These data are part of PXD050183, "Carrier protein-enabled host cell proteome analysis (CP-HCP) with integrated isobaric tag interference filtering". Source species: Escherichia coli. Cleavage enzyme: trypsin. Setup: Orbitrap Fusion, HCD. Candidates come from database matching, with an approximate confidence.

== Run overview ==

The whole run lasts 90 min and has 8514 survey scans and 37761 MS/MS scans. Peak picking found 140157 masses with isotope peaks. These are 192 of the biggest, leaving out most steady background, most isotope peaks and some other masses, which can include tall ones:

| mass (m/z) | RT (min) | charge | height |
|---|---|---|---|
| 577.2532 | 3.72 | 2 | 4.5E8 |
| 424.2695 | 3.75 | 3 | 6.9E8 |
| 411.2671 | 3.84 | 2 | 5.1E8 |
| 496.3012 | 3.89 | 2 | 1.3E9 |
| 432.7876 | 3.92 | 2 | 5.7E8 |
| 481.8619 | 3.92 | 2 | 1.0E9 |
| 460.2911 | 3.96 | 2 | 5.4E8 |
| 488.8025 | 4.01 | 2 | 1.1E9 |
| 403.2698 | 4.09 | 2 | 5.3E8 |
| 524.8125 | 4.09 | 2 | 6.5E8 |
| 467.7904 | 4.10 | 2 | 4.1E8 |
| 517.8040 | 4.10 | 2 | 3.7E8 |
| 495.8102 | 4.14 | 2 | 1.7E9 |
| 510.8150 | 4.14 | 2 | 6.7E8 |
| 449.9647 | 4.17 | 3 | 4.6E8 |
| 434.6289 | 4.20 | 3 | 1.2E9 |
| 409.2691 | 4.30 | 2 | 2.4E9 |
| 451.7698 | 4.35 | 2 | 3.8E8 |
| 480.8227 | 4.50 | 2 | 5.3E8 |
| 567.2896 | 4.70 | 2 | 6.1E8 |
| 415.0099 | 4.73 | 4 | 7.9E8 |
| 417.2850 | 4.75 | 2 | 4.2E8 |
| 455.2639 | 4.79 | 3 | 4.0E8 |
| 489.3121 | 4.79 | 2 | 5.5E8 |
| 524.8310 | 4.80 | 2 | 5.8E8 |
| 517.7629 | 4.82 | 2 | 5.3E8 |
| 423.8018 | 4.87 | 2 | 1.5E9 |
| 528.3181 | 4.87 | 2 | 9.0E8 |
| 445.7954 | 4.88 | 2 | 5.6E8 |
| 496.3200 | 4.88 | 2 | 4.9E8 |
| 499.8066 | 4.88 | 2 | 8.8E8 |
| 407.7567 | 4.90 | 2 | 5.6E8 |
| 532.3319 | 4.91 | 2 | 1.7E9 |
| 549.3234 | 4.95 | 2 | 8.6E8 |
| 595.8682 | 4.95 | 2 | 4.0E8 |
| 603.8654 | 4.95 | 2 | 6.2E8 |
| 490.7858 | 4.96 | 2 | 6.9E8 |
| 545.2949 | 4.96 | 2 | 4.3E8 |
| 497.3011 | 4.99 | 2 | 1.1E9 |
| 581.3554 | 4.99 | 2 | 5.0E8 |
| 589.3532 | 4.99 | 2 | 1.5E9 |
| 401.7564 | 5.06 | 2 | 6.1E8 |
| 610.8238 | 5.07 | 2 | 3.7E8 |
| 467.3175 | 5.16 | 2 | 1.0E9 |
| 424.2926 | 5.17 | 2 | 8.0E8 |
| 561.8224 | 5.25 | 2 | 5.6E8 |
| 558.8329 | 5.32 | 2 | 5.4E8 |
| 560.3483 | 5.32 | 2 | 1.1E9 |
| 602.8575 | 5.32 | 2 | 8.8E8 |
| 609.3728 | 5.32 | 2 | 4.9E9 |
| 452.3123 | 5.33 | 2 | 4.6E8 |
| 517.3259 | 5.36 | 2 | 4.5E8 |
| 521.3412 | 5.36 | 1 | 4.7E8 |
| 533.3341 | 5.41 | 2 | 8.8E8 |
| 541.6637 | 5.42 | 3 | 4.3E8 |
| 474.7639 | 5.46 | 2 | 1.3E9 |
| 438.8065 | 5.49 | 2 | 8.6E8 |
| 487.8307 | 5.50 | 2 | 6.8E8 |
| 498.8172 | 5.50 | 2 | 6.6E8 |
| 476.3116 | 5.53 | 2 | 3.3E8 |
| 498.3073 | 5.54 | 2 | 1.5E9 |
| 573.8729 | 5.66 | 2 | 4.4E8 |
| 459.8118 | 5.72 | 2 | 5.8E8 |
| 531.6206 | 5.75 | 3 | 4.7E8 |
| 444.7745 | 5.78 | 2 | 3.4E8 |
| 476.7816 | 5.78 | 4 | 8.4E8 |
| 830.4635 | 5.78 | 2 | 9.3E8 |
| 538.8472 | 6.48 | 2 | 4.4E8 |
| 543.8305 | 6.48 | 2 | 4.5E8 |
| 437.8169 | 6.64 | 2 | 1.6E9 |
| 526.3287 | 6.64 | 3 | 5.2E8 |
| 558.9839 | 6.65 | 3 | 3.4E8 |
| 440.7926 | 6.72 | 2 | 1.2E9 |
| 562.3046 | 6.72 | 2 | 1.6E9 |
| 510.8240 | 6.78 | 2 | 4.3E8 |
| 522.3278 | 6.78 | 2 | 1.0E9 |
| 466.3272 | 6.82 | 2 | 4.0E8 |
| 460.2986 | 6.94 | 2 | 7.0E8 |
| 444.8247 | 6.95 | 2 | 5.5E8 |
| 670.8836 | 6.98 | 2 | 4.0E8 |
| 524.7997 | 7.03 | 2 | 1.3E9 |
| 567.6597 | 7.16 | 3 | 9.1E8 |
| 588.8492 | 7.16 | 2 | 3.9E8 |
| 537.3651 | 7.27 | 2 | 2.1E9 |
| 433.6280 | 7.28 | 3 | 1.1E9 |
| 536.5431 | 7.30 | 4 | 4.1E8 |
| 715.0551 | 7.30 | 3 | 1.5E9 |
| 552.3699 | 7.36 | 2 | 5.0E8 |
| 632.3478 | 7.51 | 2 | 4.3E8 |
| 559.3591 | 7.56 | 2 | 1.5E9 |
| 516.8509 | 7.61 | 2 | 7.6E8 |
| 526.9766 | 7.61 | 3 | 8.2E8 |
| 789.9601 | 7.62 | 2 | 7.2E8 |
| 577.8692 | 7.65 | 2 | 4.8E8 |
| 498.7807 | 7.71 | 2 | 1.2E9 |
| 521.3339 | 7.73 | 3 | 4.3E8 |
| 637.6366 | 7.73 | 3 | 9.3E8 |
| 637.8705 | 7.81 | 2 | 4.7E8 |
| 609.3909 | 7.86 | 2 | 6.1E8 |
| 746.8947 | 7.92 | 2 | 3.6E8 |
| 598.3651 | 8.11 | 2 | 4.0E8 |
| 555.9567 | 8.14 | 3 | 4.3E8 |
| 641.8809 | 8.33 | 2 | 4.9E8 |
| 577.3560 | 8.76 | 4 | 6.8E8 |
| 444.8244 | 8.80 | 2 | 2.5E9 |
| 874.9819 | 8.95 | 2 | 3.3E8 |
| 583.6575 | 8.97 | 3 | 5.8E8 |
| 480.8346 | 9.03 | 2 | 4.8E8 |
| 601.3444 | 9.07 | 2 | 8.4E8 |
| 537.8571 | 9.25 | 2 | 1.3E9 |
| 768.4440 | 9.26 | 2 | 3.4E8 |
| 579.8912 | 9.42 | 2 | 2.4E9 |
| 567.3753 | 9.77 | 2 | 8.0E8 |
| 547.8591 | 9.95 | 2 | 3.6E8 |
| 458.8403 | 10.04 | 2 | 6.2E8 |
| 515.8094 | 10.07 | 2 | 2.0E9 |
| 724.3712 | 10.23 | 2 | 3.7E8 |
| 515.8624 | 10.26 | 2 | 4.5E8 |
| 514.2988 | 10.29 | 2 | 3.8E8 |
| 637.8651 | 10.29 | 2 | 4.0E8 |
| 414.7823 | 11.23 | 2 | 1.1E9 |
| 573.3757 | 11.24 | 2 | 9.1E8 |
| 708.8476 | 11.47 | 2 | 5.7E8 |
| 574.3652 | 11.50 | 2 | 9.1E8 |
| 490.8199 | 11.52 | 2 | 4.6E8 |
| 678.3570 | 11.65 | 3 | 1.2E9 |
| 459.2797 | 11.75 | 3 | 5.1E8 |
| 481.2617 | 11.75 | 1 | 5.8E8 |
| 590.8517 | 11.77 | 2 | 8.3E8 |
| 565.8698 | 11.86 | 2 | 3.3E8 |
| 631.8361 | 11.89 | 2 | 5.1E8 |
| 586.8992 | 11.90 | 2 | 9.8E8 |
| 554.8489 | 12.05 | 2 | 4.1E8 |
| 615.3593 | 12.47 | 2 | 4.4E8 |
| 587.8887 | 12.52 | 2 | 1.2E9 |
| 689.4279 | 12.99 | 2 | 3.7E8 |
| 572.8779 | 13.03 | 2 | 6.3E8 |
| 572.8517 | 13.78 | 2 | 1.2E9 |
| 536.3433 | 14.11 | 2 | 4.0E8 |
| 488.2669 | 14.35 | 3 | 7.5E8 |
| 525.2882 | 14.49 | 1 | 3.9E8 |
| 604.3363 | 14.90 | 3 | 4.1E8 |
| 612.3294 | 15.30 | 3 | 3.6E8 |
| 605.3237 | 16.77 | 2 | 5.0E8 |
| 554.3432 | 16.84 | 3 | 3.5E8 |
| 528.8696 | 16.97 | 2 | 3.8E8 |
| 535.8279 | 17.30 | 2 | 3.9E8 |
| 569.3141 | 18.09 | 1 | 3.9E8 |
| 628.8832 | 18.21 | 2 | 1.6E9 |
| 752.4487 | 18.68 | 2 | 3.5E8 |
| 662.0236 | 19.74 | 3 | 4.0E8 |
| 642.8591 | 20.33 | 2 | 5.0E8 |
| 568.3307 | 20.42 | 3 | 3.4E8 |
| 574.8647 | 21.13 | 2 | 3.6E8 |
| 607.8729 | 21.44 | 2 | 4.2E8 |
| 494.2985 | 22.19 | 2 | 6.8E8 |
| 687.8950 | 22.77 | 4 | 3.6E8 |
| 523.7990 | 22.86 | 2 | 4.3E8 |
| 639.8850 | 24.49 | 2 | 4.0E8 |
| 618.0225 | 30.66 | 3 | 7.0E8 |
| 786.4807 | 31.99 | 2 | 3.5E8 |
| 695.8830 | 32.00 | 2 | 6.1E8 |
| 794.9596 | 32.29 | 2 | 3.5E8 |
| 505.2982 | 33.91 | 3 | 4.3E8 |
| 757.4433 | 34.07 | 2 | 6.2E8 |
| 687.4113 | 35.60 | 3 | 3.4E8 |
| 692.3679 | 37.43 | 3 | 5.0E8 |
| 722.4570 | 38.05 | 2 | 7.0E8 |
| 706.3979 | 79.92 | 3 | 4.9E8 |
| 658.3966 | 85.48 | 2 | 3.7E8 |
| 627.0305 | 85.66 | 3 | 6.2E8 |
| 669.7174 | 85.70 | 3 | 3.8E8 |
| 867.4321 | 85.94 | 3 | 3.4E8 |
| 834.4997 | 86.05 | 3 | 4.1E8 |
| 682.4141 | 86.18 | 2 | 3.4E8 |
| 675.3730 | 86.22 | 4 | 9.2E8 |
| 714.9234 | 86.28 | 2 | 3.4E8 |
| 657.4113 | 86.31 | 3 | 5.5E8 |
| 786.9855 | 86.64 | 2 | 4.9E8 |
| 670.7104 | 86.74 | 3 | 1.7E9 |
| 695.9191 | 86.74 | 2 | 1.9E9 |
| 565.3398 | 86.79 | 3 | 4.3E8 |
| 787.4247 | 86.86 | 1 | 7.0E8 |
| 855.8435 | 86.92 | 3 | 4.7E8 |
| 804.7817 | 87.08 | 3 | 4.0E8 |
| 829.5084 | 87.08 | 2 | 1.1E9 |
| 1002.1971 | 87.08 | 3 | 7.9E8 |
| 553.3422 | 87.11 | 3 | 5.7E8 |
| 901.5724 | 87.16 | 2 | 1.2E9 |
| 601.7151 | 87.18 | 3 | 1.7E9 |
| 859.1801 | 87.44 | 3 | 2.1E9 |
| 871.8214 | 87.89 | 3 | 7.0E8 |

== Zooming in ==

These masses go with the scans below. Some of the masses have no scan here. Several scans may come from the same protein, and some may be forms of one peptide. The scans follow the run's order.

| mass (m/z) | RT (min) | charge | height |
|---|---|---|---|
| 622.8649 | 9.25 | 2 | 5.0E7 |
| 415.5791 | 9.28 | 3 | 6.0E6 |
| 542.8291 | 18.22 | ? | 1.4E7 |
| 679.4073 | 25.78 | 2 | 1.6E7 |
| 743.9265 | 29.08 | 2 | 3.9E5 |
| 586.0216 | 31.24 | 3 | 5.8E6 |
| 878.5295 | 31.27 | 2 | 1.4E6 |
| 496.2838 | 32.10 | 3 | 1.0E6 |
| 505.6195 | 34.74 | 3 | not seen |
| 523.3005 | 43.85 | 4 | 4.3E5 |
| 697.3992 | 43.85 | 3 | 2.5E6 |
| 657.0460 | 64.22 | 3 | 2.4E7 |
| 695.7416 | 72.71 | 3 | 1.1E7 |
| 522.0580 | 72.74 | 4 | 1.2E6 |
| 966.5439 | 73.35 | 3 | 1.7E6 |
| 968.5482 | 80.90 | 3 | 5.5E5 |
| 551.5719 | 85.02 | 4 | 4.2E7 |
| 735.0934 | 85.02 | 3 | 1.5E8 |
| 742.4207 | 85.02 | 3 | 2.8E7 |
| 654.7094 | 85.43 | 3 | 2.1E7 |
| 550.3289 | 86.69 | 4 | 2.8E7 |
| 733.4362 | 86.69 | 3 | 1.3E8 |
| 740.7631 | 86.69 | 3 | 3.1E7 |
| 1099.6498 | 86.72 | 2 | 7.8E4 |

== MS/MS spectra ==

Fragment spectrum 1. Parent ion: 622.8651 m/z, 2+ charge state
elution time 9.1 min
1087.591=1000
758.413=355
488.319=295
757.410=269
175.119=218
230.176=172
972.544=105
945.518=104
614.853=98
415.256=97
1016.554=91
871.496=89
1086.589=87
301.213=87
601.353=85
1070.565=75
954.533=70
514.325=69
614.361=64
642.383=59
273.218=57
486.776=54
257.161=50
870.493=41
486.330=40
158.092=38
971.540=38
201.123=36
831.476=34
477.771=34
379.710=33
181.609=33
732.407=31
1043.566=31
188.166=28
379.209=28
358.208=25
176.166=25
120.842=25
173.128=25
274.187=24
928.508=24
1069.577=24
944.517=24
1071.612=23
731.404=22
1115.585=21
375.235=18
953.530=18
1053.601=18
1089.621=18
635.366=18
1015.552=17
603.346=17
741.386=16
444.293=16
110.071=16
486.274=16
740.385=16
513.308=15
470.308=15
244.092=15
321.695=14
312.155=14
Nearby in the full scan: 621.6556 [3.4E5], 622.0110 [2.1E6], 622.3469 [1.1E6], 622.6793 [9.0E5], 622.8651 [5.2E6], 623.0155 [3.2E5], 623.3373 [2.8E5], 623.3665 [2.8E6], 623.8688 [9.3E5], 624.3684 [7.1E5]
Suggested sequence: [TMT6plex]-ANVQDLTVR (very high)
Source protein: Ribose import binding protein RbsB (rbsB, P02925)
Peak labels:
ion	m/z
y1	175.119
y2	274.187
y3	375.235
y4	488.319
y5	603.346
y6	731.404
y8	944.517
b2	415.256
b3	514.325
b4	642.383
b5	757.410
b6	870.493
b7	971.540
y1-17	158.092
y2-17	257.161
y3-17	358.208
y4-18	470.308
b5-17	740.385
b7-18	953.530
a3	486.330

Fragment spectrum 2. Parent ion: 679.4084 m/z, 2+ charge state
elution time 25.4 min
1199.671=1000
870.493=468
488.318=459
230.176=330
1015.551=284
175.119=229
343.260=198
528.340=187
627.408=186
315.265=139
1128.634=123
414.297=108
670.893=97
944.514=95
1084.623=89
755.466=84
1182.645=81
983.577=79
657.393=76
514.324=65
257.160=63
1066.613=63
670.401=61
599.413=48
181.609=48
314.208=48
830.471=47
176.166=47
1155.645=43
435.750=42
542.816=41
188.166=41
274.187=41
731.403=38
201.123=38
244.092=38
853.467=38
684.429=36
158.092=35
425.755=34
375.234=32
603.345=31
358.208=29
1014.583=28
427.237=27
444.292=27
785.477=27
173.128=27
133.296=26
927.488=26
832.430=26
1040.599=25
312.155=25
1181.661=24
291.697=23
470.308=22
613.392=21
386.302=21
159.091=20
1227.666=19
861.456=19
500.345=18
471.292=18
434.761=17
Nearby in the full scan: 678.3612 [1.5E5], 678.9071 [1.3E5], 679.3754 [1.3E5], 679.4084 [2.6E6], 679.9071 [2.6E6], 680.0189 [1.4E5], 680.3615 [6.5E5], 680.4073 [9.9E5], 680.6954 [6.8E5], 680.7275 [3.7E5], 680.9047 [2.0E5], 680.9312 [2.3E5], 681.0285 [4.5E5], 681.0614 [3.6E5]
Compared with scan 1, the neutral mass is about 113.09 Da heavier. Recurring here: that scan's y1, y2, y3, y4, y5, y6 and y8. Shifted by that mass: scan 1's b3 to 627.408 (b4 here), b4 to 755.466 (b5 here), b5 to 870.493 (b6 here), b6 to 983.577 (b7 here), b7 to 1084.623 (b8 here).
Suggested sequence: [TMT6plex]-LANVQDLTVR (very high)
Source protein: Ribose import binding protein RbsB (rbsB, P02925)
Peak labels:
ion	m/z
y1	175.119
y2	274.187
y3	375.234
y4	488.318
y5	603.345
y6	731.403
y7	830.471
y8	944.514
y9	1015.551
b4	627.408
b5	755.466
b6	870.493
b7	983.577
b8	1084.623
y1-17	158.092
y2-17	257.160
y3-17	358.208
y4-18	470.308
y4-17	471.292
y8-17	927.488
b6-17	853.467
b8-18	1066.613
prec-18^2+	670.401
prec-17^2+	670.893
int TV-28	173.128
int TV	201.123
int QD	244.092
int LTV	314.208

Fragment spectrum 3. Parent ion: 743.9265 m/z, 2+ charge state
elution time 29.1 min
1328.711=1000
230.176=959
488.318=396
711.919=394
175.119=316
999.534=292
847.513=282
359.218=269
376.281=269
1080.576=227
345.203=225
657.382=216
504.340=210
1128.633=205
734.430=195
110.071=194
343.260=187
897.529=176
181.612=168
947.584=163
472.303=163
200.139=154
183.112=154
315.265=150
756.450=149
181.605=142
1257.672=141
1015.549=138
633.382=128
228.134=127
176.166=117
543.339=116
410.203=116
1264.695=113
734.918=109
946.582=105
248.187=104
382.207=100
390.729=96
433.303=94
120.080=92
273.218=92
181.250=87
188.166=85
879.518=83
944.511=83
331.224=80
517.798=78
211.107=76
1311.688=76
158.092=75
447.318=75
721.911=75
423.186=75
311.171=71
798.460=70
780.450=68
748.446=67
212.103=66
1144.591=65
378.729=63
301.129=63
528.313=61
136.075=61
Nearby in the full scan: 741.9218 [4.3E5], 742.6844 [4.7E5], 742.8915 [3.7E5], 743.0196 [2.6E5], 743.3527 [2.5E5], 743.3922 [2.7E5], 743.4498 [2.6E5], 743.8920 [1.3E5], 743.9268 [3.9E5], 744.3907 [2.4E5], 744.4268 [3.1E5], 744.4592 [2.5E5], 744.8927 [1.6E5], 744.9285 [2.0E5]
Against scan 2, the neutral mass is about 129.04 Da heavier. The peaks in common include scan 2's y1, y4, y8 and y9. Moved by the same mass: that scan's b4 to 756.450 (b5 here), b6 to 999.534 (b7 here).
Suggested sequence: [TMT6plex]-ELANVQDLTVR (very high)
Source protein: Ribose import binding protein RbsB (rbsB, P02925)
Peak labels:
ion	m/z
y1	175.119
y4	488.318
y8	944.511
y9	1015.549
y10	1128.633
b1	359.218
b2	472.303
b3	543.339
b4	657.382
b5	756.450
b7	999.534
y1-17	158.092
a1	331.224
prec-18^2+	734.918

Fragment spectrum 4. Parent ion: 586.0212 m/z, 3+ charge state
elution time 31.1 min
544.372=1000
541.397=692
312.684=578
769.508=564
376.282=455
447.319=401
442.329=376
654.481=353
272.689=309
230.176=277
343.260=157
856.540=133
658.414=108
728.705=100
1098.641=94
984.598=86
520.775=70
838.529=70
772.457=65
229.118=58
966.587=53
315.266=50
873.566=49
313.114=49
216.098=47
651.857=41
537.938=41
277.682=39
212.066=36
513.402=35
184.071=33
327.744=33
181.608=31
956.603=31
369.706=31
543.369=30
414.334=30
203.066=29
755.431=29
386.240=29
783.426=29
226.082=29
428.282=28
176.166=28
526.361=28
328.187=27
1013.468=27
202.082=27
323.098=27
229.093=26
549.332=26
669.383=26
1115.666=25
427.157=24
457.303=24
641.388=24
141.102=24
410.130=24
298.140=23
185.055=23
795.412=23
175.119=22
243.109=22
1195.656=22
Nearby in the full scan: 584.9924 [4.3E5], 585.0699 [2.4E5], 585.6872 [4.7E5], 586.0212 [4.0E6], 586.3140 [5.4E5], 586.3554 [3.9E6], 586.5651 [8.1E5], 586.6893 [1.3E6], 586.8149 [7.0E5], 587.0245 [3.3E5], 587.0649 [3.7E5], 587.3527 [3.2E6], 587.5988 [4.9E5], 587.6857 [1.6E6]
Suggested sequence: [TMT6plex]-LVVLDSQNNPAK[TMT6plex] (very high)
Source protein: Ribose import binding protein RbsB (rbsB, P02925)
Peak labels:
ion	m/z
y1	376.282
y2	447.319
y3	544.372
y3^2+	272.689
y4	658.414
y5	772.457
b1	343.260
b2	442.329
b3	541.397
b4	654.481
b5	769.508
b6	856.540
b7	984.598
b8	1098.641
y3-18	526.361
y4-17	641.388
y5-17	755.431
b6-18	838.529
b7-18	966.587
b9-17	1195.656
a1	315.266
a2	414.334
a3	513.402
a7	956.603

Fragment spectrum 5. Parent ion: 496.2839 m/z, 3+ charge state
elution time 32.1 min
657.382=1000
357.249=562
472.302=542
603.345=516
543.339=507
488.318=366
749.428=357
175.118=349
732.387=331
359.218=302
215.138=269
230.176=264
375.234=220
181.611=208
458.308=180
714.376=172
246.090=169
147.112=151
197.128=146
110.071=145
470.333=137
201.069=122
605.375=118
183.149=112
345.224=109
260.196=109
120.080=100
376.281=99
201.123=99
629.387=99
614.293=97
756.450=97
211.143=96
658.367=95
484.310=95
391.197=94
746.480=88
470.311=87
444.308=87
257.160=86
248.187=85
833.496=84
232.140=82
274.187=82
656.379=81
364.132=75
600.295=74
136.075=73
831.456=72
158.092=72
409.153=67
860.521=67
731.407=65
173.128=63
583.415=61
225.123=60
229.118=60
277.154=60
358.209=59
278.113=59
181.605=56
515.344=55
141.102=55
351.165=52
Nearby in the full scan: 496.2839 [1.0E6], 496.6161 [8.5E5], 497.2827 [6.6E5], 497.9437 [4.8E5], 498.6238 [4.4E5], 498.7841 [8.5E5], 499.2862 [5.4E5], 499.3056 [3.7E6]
The same neutral mass as scan 3, at another charge, but 3 min later. Shared peaks include scan 3's b1, b2, b3, b4, b5, y1 and y4.
Suggested sequence: [TMT6plex]-ELANVQDLTVR (high)
Source protein: Ribose import binding protein RbsB (rbsB, P02925)
Peak labels:
ion	m/z
y1	175.118
y2	274.187
y3	375.234
y4	488.318
y5	603.345
y6	731.407
b1	359.218
b2	472.302
b3	543.339
b4	657.382
b5	756.450
y1-17	158.092
y2-17	257.160
y3-17	358.209
y4-18	470.311
y6-17	714.376
a2	444.308
a3	515.344
a4	629.387
int TV-28	173.128
int LT-18	197.128
int TV	201.123
int LT	215.138
int DL	229.118

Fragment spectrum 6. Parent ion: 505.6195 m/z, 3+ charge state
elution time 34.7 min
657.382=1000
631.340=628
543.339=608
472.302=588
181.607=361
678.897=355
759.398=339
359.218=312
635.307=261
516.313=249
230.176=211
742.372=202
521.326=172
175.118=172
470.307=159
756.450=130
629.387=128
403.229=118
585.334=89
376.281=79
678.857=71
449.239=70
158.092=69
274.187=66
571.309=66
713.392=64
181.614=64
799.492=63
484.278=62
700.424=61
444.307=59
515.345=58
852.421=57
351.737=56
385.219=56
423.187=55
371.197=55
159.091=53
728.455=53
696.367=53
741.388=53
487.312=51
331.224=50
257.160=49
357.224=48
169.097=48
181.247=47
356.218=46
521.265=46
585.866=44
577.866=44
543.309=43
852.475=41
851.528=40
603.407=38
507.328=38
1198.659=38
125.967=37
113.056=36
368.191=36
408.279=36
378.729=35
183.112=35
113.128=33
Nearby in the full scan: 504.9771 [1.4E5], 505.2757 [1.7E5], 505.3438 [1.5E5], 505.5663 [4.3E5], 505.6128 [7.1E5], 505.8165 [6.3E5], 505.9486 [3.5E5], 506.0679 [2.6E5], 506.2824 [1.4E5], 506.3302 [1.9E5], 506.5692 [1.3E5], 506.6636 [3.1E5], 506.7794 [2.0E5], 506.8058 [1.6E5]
Against scan 3, the neutral mass is about 28.00 Da heavier. The peaks in common include that scan's b4, b5 and y1. Shifted by that mass: scan 3's y4 to 516.313.
Suggested sequence: [TMT6plex]-ELANVQDLT[Formyl]VR (high)
Source protein: Ribose import binding protein RbsB (rbsB, P02925)
Peak labels:
ion	m/z
y1	175.118
y2	274.187
y3	403.229
y4	516.313
y5	631.340
y6	759.398
b4	657.382
b5	756.450
y1-17	158.092
y2-17	257.160
y3-18	385.219
y6-18	741.388
y6-17	742.372
y6-18^2+	371.197

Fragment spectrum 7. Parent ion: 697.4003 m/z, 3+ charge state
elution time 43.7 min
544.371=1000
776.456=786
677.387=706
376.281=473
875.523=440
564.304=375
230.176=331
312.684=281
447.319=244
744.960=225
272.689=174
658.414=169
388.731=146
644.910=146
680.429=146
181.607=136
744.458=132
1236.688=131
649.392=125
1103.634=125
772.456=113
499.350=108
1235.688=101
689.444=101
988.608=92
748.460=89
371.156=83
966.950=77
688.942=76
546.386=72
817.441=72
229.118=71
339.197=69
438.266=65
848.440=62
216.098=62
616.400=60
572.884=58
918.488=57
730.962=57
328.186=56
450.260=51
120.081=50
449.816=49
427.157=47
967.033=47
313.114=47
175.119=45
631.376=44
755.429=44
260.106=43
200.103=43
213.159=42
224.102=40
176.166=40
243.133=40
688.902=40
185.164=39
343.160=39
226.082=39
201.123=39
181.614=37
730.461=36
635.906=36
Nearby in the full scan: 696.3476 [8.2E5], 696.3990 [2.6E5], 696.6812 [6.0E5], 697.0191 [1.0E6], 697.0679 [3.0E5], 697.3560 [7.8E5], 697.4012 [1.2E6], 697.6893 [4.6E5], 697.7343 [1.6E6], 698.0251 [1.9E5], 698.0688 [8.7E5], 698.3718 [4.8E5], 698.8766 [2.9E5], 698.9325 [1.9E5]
Against scan 4, this peptide measures about 334.14 Da heavier. The peaks in common include that scan's y1, y2, y3, y3^2+, y4 and y5. Moved by the same mass: that scan's b1 to 677.387 (b4 here), b2 to 776.456 (b5 here), b3 to 875.523 (b6 here), b4 to 988.608 (b7 here), b5 to 1103.634 (b8 here).
Suggested sequence: [TMT6plex]-GYNLVVLDSQNNPAK[TMT6plex] (very high)
Source protein: Ribose import binding protein RbsB (rbsB, P02925)
Peak labels:
ion	m/z
y1	376.281
y2	447.319
y3	544.371
y3^2+	272.689
y4	658.414
y5	772.456
b2	450.260
b3	564.304
b4	677.387
b5	776.456
b6	875.523
b7	988.608
b8	1103.634
y5-17	755.429
a4	649.392
a5	748.460
int LV-28	185.164
int LD-28	201.123
int LV	213.159
int SQ	216.098
int LD	229.118

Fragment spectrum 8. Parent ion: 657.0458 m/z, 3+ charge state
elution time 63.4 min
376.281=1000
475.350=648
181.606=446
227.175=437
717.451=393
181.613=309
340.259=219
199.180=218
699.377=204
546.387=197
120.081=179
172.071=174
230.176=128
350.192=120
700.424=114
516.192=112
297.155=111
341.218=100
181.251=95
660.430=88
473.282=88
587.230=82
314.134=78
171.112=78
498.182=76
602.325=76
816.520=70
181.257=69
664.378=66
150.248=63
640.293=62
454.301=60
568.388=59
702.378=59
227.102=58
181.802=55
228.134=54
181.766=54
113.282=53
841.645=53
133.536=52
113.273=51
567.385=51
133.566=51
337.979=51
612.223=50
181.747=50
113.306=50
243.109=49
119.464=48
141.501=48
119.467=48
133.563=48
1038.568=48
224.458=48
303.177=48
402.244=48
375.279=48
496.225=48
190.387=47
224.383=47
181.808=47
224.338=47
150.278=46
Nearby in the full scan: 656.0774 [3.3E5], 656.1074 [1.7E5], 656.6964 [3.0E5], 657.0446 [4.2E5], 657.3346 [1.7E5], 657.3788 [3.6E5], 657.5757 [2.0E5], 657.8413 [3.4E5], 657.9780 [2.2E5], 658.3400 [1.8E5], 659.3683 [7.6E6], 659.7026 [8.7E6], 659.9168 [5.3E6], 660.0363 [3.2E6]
Suggested sequence: ILLINPTDSDAVGNAVK[TMT6plex] (very high)
Source protein: Ribose import binding protein RbsB (rbsB, P02925)
Peak labels:
ion	m/z
y1	376.281
y2	475.350
y3	546.387
y4	660.430
y5	717.451
y6	816.520
b2	227.175
b3	340.259
b5	567.385
y5-17	700.424
a2	199.180
int AV	171.112
int GN	172.071
int IN	228.134
int GNA	243.109
int PTD	314.134

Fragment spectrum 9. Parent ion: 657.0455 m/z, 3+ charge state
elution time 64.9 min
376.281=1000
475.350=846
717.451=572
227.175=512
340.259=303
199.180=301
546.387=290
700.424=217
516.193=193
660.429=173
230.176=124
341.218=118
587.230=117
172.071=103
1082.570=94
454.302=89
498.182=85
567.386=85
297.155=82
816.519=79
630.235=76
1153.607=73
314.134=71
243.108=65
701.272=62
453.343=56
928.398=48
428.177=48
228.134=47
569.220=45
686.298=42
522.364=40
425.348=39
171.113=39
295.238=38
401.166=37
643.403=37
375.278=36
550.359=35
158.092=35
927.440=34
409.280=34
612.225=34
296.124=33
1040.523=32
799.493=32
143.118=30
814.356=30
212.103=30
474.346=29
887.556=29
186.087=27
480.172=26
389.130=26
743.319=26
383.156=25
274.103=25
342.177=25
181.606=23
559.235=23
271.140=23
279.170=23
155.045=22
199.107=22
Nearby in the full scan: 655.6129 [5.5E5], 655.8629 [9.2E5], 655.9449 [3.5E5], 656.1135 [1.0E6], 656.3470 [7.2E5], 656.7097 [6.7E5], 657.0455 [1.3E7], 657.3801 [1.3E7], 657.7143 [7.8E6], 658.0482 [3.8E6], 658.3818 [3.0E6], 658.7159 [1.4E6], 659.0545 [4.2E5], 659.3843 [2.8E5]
Same precursor as scan 8, but 2 min later. Recurring here: scan 8's b3, b5, y1, y2, y3, y4, y5 and y6.
Suggested sequence: ILLINPTDSDAVGNAVK[TMT6plex] (very high)
Source protein: Ribose import binding protein RbsB (rbsB, P02925)
Peak labels:
ion	m/z
y1	376.281
y2	475.350
y3	546.387
y4	660.429
y5	717.451
y6	816.519
y7	887.556
b2	227.175
b3	340.259
b4	453.343
b5	567.386
b10	1082.570
b11	1153.607
y4-17	643.403
y5-17	700.424
y6-17	799.493
b5-17	550.359
a2	199.180
a4	425.348
int AV-28	143.118
int NA-28	158.092
int AV	171.113
int GN	172.071
int NA	186.087
int PT	199.107
int NP	212.103
int IN	228.134
int GNA	243.108
int VGN	271.140
int SDA	274.103
int PTD-18	296.124
int PTD	314.134
int LIN	341.218
int AVGN	342.177
int DSDA	389.130
int PTDS	401.166
int NPTD	428.177
int LLIN	454.302
int PTDSD	516.193
int PTDSDA	587.230

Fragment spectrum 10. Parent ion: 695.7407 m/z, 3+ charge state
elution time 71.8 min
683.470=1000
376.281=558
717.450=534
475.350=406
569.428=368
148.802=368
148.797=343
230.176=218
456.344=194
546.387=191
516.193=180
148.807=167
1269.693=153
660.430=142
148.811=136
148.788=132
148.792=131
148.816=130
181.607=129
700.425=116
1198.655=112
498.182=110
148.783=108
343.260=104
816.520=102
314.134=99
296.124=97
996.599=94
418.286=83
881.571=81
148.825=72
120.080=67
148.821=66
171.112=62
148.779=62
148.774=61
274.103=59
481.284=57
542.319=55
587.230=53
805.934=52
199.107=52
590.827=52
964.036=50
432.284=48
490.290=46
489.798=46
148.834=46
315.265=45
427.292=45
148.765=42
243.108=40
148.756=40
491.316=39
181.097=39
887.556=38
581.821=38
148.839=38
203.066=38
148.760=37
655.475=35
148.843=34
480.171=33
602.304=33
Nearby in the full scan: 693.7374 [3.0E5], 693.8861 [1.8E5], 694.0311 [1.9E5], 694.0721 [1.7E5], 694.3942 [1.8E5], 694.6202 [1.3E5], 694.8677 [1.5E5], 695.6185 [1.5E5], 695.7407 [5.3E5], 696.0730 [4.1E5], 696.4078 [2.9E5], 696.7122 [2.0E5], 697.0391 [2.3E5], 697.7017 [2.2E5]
Against scan 8, this peptide measures about 116.08 Da heavier. The peaks in common include that scan's y1, y2, y3, y4, y5 and y6. Moved by the same mass: that scan's b2 to 343.260 (b1 here), b3 to 456.344 (b2 here), b5 to 683.470 (b4 here).
Suggested sequence: [TMT6plex]-LLINPTDSDAVGNAVK[TMT6plex] (very high)
Source protein: Ribose import binding protein RbsB (rbsB, P02925)
Peak labels:
ion	m/z
y1	376.281
y2	475.350
y3	546.387
y4	660.430
y5	717.450
y6	816.520
y7	887.556
b1	343.260
b2	456.344
b3	569.428
b4	683.470
b6	881.571
b7	996.599
b9	1198.655
b10	1269.693
y5-17	700.425
a1	315.265
a4	655.475
int AV	171.112
int PT-18	181.097
int PT	199.107
int DS	203.066
int GNA	243.108
int SDA	274.103

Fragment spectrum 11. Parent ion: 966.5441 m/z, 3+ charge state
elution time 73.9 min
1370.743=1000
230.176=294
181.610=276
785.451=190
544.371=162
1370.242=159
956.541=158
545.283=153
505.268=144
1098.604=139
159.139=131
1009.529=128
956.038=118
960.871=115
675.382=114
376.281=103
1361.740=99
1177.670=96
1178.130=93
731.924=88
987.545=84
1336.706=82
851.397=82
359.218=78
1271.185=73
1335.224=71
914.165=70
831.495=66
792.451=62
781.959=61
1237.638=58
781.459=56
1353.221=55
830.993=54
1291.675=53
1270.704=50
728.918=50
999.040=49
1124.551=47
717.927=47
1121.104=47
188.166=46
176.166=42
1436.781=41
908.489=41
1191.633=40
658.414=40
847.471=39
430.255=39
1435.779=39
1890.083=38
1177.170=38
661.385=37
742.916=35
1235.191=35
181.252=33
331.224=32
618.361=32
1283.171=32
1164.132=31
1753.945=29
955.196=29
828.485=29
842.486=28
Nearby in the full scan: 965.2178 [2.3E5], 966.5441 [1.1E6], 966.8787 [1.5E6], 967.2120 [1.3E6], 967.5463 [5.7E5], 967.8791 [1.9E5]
Against scan 7, this peptide measures about 807.43 Da heavier. Recurring here: scan 7's y1, y3 and y4.
Suggested sequence: [TMT6plex]-EADK[TMT6plex]LGYNLVVLDSQNNPAK[TMT6plex] with a sodium ion in place of a proton (+21.982 Da); the site is not settled (high)
Source protein: Ribose import binding protein RbsB (rbsB, P02925)
Peak labels:
ion	m/z
y1	376.281
y3	544.371
y4	658.414
y7	987.545
y8	1124.551
y9	1237.638
y10	1336.706
y11	1435.779
y17^2+	1177.170
b1	359.218
b2	430.255
b3	545.283
b7^2+	618.361
b8^2+	675.382
b9^2+	731.924
b10^2+	781.459
b11^2+	830.993
b13^2+	956.038
a1	331.224
prec-17^3+	960.871
b10^2+ isotope	781.959
b11^2+ isotope	831.495
b13^2+ isotope	956.541
y17^2+ isotope	1177.670
y11 isotope	1436.781

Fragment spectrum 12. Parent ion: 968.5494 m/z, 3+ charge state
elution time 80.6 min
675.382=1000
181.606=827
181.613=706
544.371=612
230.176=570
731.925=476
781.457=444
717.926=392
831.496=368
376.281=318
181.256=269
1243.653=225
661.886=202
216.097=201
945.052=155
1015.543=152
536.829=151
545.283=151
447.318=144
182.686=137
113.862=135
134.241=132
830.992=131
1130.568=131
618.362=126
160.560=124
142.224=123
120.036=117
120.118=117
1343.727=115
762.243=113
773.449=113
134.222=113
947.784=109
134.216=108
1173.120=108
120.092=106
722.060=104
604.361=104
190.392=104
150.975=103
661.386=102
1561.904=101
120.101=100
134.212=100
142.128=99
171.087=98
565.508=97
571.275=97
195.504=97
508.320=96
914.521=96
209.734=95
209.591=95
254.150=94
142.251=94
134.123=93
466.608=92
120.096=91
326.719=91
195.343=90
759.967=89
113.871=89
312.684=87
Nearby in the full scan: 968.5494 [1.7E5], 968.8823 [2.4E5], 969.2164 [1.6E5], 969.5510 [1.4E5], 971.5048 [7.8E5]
Relative to scan 11, the neutral mass is about 6.02 Da heavier. Shared peaks include scan 11's b3, b7^2+, b8^2+, b9^2+, b10^2+, b11^2+, y1 and y3. Shifted by that mass: that scan's y8 to 1130.568, y9 to 1243.653.
Suggested sequence: [TMT6plex]-EADK[TMT6plex]LGYNLVVLDS[Formyl]QNNPAK[TMT6plex] (high)
Source protein: Ribose import binding protein RbsB (rbsB, P02925)
Peak labels:
ion	m/z
y1	376.281
y2	447.318
y3	544.371
y7	1015.543
y8	1130.568
y9	1243.653
b3	545.283
b5^2+	508.320
b6^2+	536.829
b7^2+	618.362
b8^2+	675.382
b9^2+	731.925
b10	1561.904
b10^2+	781.457
b11^2+	830.992
b13^2+	945.052

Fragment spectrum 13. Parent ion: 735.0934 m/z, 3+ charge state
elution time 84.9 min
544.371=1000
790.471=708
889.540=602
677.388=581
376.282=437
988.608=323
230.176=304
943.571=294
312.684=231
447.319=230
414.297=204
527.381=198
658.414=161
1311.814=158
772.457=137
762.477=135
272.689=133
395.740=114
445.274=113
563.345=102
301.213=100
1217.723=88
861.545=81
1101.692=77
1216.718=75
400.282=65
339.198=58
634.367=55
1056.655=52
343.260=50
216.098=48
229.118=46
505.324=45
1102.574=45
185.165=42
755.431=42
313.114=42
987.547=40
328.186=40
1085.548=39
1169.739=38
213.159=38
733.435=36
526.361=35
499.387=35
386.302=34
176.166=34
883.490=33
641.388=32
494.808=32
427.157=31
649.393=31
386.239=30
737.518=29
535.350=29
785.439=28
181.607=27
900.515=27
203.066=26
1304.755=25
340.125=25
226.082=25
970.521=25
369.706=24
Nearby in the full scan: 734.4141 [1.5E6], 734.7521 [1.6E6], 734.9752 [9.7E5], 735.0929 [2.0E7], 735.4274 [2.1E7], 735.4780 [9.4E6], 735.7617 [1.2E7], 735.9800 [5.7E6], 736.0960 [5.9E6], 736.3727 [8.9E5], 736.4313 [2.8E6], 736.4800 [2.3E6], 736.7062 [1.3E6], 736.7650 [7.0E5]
Relative to scan 7, the neutral mass is about 113.08 Da heavier. Shared peaks include scan 7's y1, y2, y3, y3^2+, y4 and y5. Moved by the same mass: scan 7's b2 to 563.345 (b3 here), b3 to 677.388 (b4 here), b4 to 790.471 (b5 here), b5 to 889.540 (b6 here), b6 to 988.608 (b7 here).
Suggested sequence: [TMT6plex]-LGYNLVVLDSQNNPAK[TMT6plex] (very high)
Source protein: Ribose import binding protein RbsB (rbsB, P02925)
Peak labels:
ion	m/z
y1	376.282
y2	447.319
y3	544.371
y3^2+	272.689
y4	658.414
y5	772.457
y6	900.515
y7	987.547
y8	1102.574
b1	343.260
b2	400.282
b3	563.345
b4	677.388
b5	790.471
b6	889.540
b7	988.608
b8	1101.692
b9	1216.718
y3-18	526.361
y4-17	641.388
y5-17	755.431
y6-17	883.490
y7-17	970.521
y8-17	1085.548
a3	535.350
a4	649.393
a5	762.477
a6	861.545
int LV-28	185.165
int DS	203.066
int LV	213.159
int SQ	216.098
int LD	229.118
int VLD	328.186
b9 isotope	1217.723

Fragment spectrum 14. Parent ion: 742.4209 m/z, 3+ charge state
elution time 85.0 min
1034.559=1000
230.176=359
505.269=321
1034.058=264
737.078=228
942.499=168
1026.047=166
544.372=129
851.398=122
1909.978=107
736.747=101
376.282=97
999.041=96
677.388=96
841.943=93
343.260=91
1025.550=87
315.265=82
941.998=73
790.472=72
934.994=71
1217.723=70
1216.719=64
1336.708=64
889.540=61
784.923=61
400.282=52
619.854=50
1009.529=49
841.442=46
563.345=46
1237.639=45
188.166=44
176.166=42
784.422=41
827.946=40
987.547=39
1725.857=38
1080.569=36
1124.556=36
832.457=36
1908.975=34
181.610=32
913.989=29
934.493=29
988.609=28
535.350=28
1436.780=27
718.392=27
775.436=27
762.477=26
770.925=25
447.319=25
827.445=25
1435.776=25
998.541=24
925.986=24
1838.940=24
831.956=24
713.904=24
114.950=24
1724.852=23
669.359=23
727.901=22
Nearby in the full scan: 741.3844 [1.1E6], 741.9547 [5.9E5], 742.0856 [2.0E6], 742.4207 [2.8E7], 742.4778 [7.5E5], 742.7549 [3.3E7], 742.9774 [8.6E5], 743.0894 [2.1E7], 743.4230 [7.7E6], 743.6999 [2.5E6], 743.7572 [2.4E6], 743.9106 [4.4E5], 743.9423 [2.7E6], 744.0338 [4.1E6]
Suggested sequence: no peptide assigned

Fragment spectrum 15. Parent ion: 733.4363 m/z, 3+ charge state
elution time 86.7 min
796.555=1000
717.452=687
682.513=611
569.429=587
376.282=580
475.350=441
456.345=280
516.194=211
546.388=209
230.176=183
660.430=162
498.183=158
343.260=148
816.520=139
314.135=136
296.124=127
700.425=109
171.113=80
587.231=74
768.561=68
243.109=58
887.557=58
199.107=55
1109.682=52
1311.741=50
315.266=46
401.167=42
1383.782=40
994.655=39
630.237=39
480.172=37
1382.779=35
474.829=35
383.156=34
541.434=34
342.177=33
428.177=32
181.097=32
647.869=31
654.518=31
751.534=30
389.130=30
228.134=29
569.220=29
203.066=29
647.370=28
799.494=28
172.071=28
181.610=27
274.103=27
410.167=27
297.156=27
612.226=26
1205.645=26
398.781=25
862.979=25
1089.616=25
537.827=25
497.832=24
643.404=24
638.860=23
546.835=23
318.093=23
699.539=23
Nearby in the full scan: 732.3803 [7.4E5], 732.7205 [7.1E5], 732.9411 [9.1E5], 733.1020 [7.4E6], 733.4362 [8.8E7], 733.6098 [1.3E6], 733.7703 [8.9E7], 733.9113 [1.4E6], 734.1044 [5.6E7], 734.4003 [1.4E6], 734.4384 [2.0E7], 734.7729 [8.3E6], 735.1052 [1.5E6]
Against scan 8, the neutral mass is about 229.17 Da heavier. The peaks in common include scan 8's y1, y2, y3, y4, y5 and y6. Moved by the same mass: scan 8's b2 to 456.345, b3 to 569.429, b5 to 796.555.
Suggested sequence: [TMT6plex]-ILLINPTDSDAVGNAVK[TMT6plex] (very high)
Source protein: Ribose import binding protein RbsB (rbsB, P02925)
Peak labels:
ion	m/z
y1	376.282
y2	475.350
y3	546.388
y4	660.430
y5	717.452
y6	816.520
y7	887.557
y9	1089.616
b1	343.260
b2	456.345
b3	569.429
b4	682.513
b5	796.555
b7	994.655
b8	1109.682
b10	1311.741
b11	1382.779
y4-17	643.404
y5-17	700.425
y6-17	799.494
y15-18^2+	862.979
a1	315.266
a3	541.434
a4	654.518
a5	768.561
int AV	171.113
int GN	172.071
int PT-18	181.097
int PT	199.107
int DS	203.066
int IN	228.134
int GNA	243.109
int SDA	274.103
int PTD-18	296.124
int PTD	314.135
int DSD	318.093
int AVGN	342.177
b11 isotope	1383.782

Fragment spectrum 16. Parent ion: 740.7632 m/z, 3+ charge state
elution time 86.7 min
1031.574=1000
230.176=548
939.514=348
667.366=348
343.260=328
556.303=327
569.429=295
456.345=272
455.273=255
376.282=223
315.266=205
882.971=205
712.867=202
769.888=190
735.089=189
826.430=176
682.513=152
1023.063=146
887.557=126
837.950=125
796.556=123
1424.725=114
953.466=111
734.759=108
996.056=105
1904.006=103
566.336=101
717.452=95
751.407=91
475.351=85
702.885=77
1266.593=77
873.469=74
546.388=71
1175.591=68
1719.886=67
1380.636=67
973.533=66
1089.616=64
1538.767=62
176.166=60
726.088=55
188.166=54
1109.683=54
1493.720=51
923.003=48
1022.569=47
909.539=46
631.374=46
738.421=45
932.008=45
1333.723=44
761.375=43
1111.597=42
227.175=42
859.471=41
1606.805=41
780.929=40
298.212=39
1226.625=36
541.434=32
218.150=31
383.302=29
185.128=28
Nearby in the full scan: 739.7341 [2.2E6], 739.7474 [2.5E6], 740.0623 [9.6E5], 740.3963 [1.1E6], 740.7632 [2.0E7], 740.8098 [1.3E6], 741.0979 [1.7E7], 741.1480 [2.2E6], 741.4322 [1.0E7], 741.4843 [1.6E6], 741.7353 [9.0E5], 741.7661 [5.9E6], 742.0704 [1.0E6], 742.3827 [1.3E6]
Compared with scan 15, this peptide measures about 21.98 Da heavier. Recurring here: that scan's b4, b5, b8, y1, y2, y3, y5 and y7. Moved by the same mass: scan 15's b10 to 1333.723, y9 to 1111.597.
Suggested sequence: [TMT6plex]-ILLINPTDSDAVGNAVK[TMT6plex] with a sodium ion in place of a proton (+21.982 Da) (unlocalised) (high)
Source protein: Ribose import binding protein RbsB (rbsB, P02925)
Peak labels:
ion	m/z
y1	376.282
y2	475.351
y3	546.388
y5	717.452
y7	887.557
y9	1111.597
y9^2+	556.303
y10	1226.625
y12	1424.725
y12^2+	712.867
y13	1538.767
y13^2+	769.888
y14^2+	826.430
y15^2+	882.971
y16^2+	939.514
b1	343.260
b2	456.345
b3	569.429
b4	682.513
b5	796.556
b8	1109.683
b10	1333.723
y13-17^2+	761.375
a1	315.266
a3	541.434
prec-18^3+	734.759
prec-17^3+	735.089
int LL	227.175

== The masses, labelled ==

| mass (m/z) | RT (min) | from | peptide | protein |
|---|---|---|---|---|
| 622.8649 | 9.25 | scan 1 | [TMT6plex]-ANVQDLTVR | rbsB |
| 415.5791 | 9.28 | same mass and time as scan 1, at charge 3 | [TMT6plex]-ANVQDLTVR | rbsB |
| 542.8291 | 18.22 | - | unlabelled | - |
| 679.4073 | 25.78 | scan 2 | [TMT6plex]-LANVQDLTVR | rbsB |
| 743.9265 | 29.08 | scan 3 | [TMT6plex]-ELANVQDLTVR | rbsB |
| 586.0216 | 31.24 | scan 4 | [TMT6plex]-LVVLDSQNNPAK[TMT6plex] | rbsB |
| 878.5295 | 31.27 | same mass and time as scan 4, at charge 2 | [TMT6plex]-LVVLDSQNNPAK[TMT6plex] | rbsB |
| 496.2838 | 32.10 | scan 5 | [TMT6plex]-ELANVQDLTVR | rbsB |
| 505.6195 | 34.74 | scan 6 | [TMT6plex]-ELANVQDLT[Formyl]VR | rbsB |
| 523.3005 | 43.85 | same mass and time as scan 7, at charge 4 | [TMT6plex]-GYNLVVLDSQNNPAK[TMT6plex] | rbsB |
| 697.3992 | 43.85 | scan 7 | [TMT6plex]-GYNLVVLDSQNNPAK[TMT6plex] | rbsB |
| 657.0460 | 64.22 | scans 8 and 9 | ILLINPTDSDAVGNAVK[TMT6plex] | rbsB |
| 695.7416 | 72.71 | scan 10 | [TMT6plex]-LLINPTDSDAVGNAVK[TMT6plex] | rbsB |
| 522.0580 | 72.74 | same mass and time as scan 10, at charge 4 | [TMT6plex]-LLINPTDSDAVGNAVK[TMT6plex] | rbsB |
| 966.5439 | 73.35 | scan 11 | [TMT6plex]-EADK[TMT6plex]LGYNLVVLDSQNNPAK[TMT6plex] + a sodium ion in place of a proton (+21.982 Da) (site open) | rbsB |
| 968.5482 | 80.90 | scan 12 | [TMT6plex]-EADK[TMT6plex]LGYNLVVLDS[Formyl]QNNPAK[TMT6plex] | rbsB |
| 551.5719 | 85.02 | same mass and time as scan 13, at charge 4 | [TMT6plex]-LGYNLVVLDSQNNPAK[TMT6plex] | rbsB |
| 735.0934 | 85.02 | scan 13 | [TMT6plex]-LGYNLVVLDSQNNPAK[TMT6plex] | rbsB |
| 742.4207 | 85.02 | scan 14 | unlabelled | - |
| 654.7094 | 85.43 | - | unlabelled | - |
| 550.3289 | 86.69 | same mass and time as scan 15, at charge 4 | [TMT6plex]-ILLINPTDSDAVGNAVK[TMT6plex] | rbsB |
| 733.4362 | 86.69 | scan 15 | [TMT6plex]-ILLINPTDSDAVGNAVK[TMT6plex] | rbsB |
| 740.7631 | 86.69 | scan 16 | [TMT6plex]-ILLINPTDSDAVGNAVK[TMT6plex] + a sodium ion in place of a proton (+21.982 Da) (site open) | rbsB |
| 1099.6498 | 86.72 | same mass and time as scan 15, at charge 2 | [TMT6plex]-ILLINPTDSDAVGNAVK[TMT6plex] | rbsB |

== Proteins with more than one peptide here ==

- Scans 1, 2, 3, 4, 5, 6, 7, 8, 9, 10, 11, 12, 13, 15 and 16: 9 peptides of Ribose import binding protein RbsB (rbsB, P02925). These scans cover residues 51-81 and 85-101 of its 296 residues.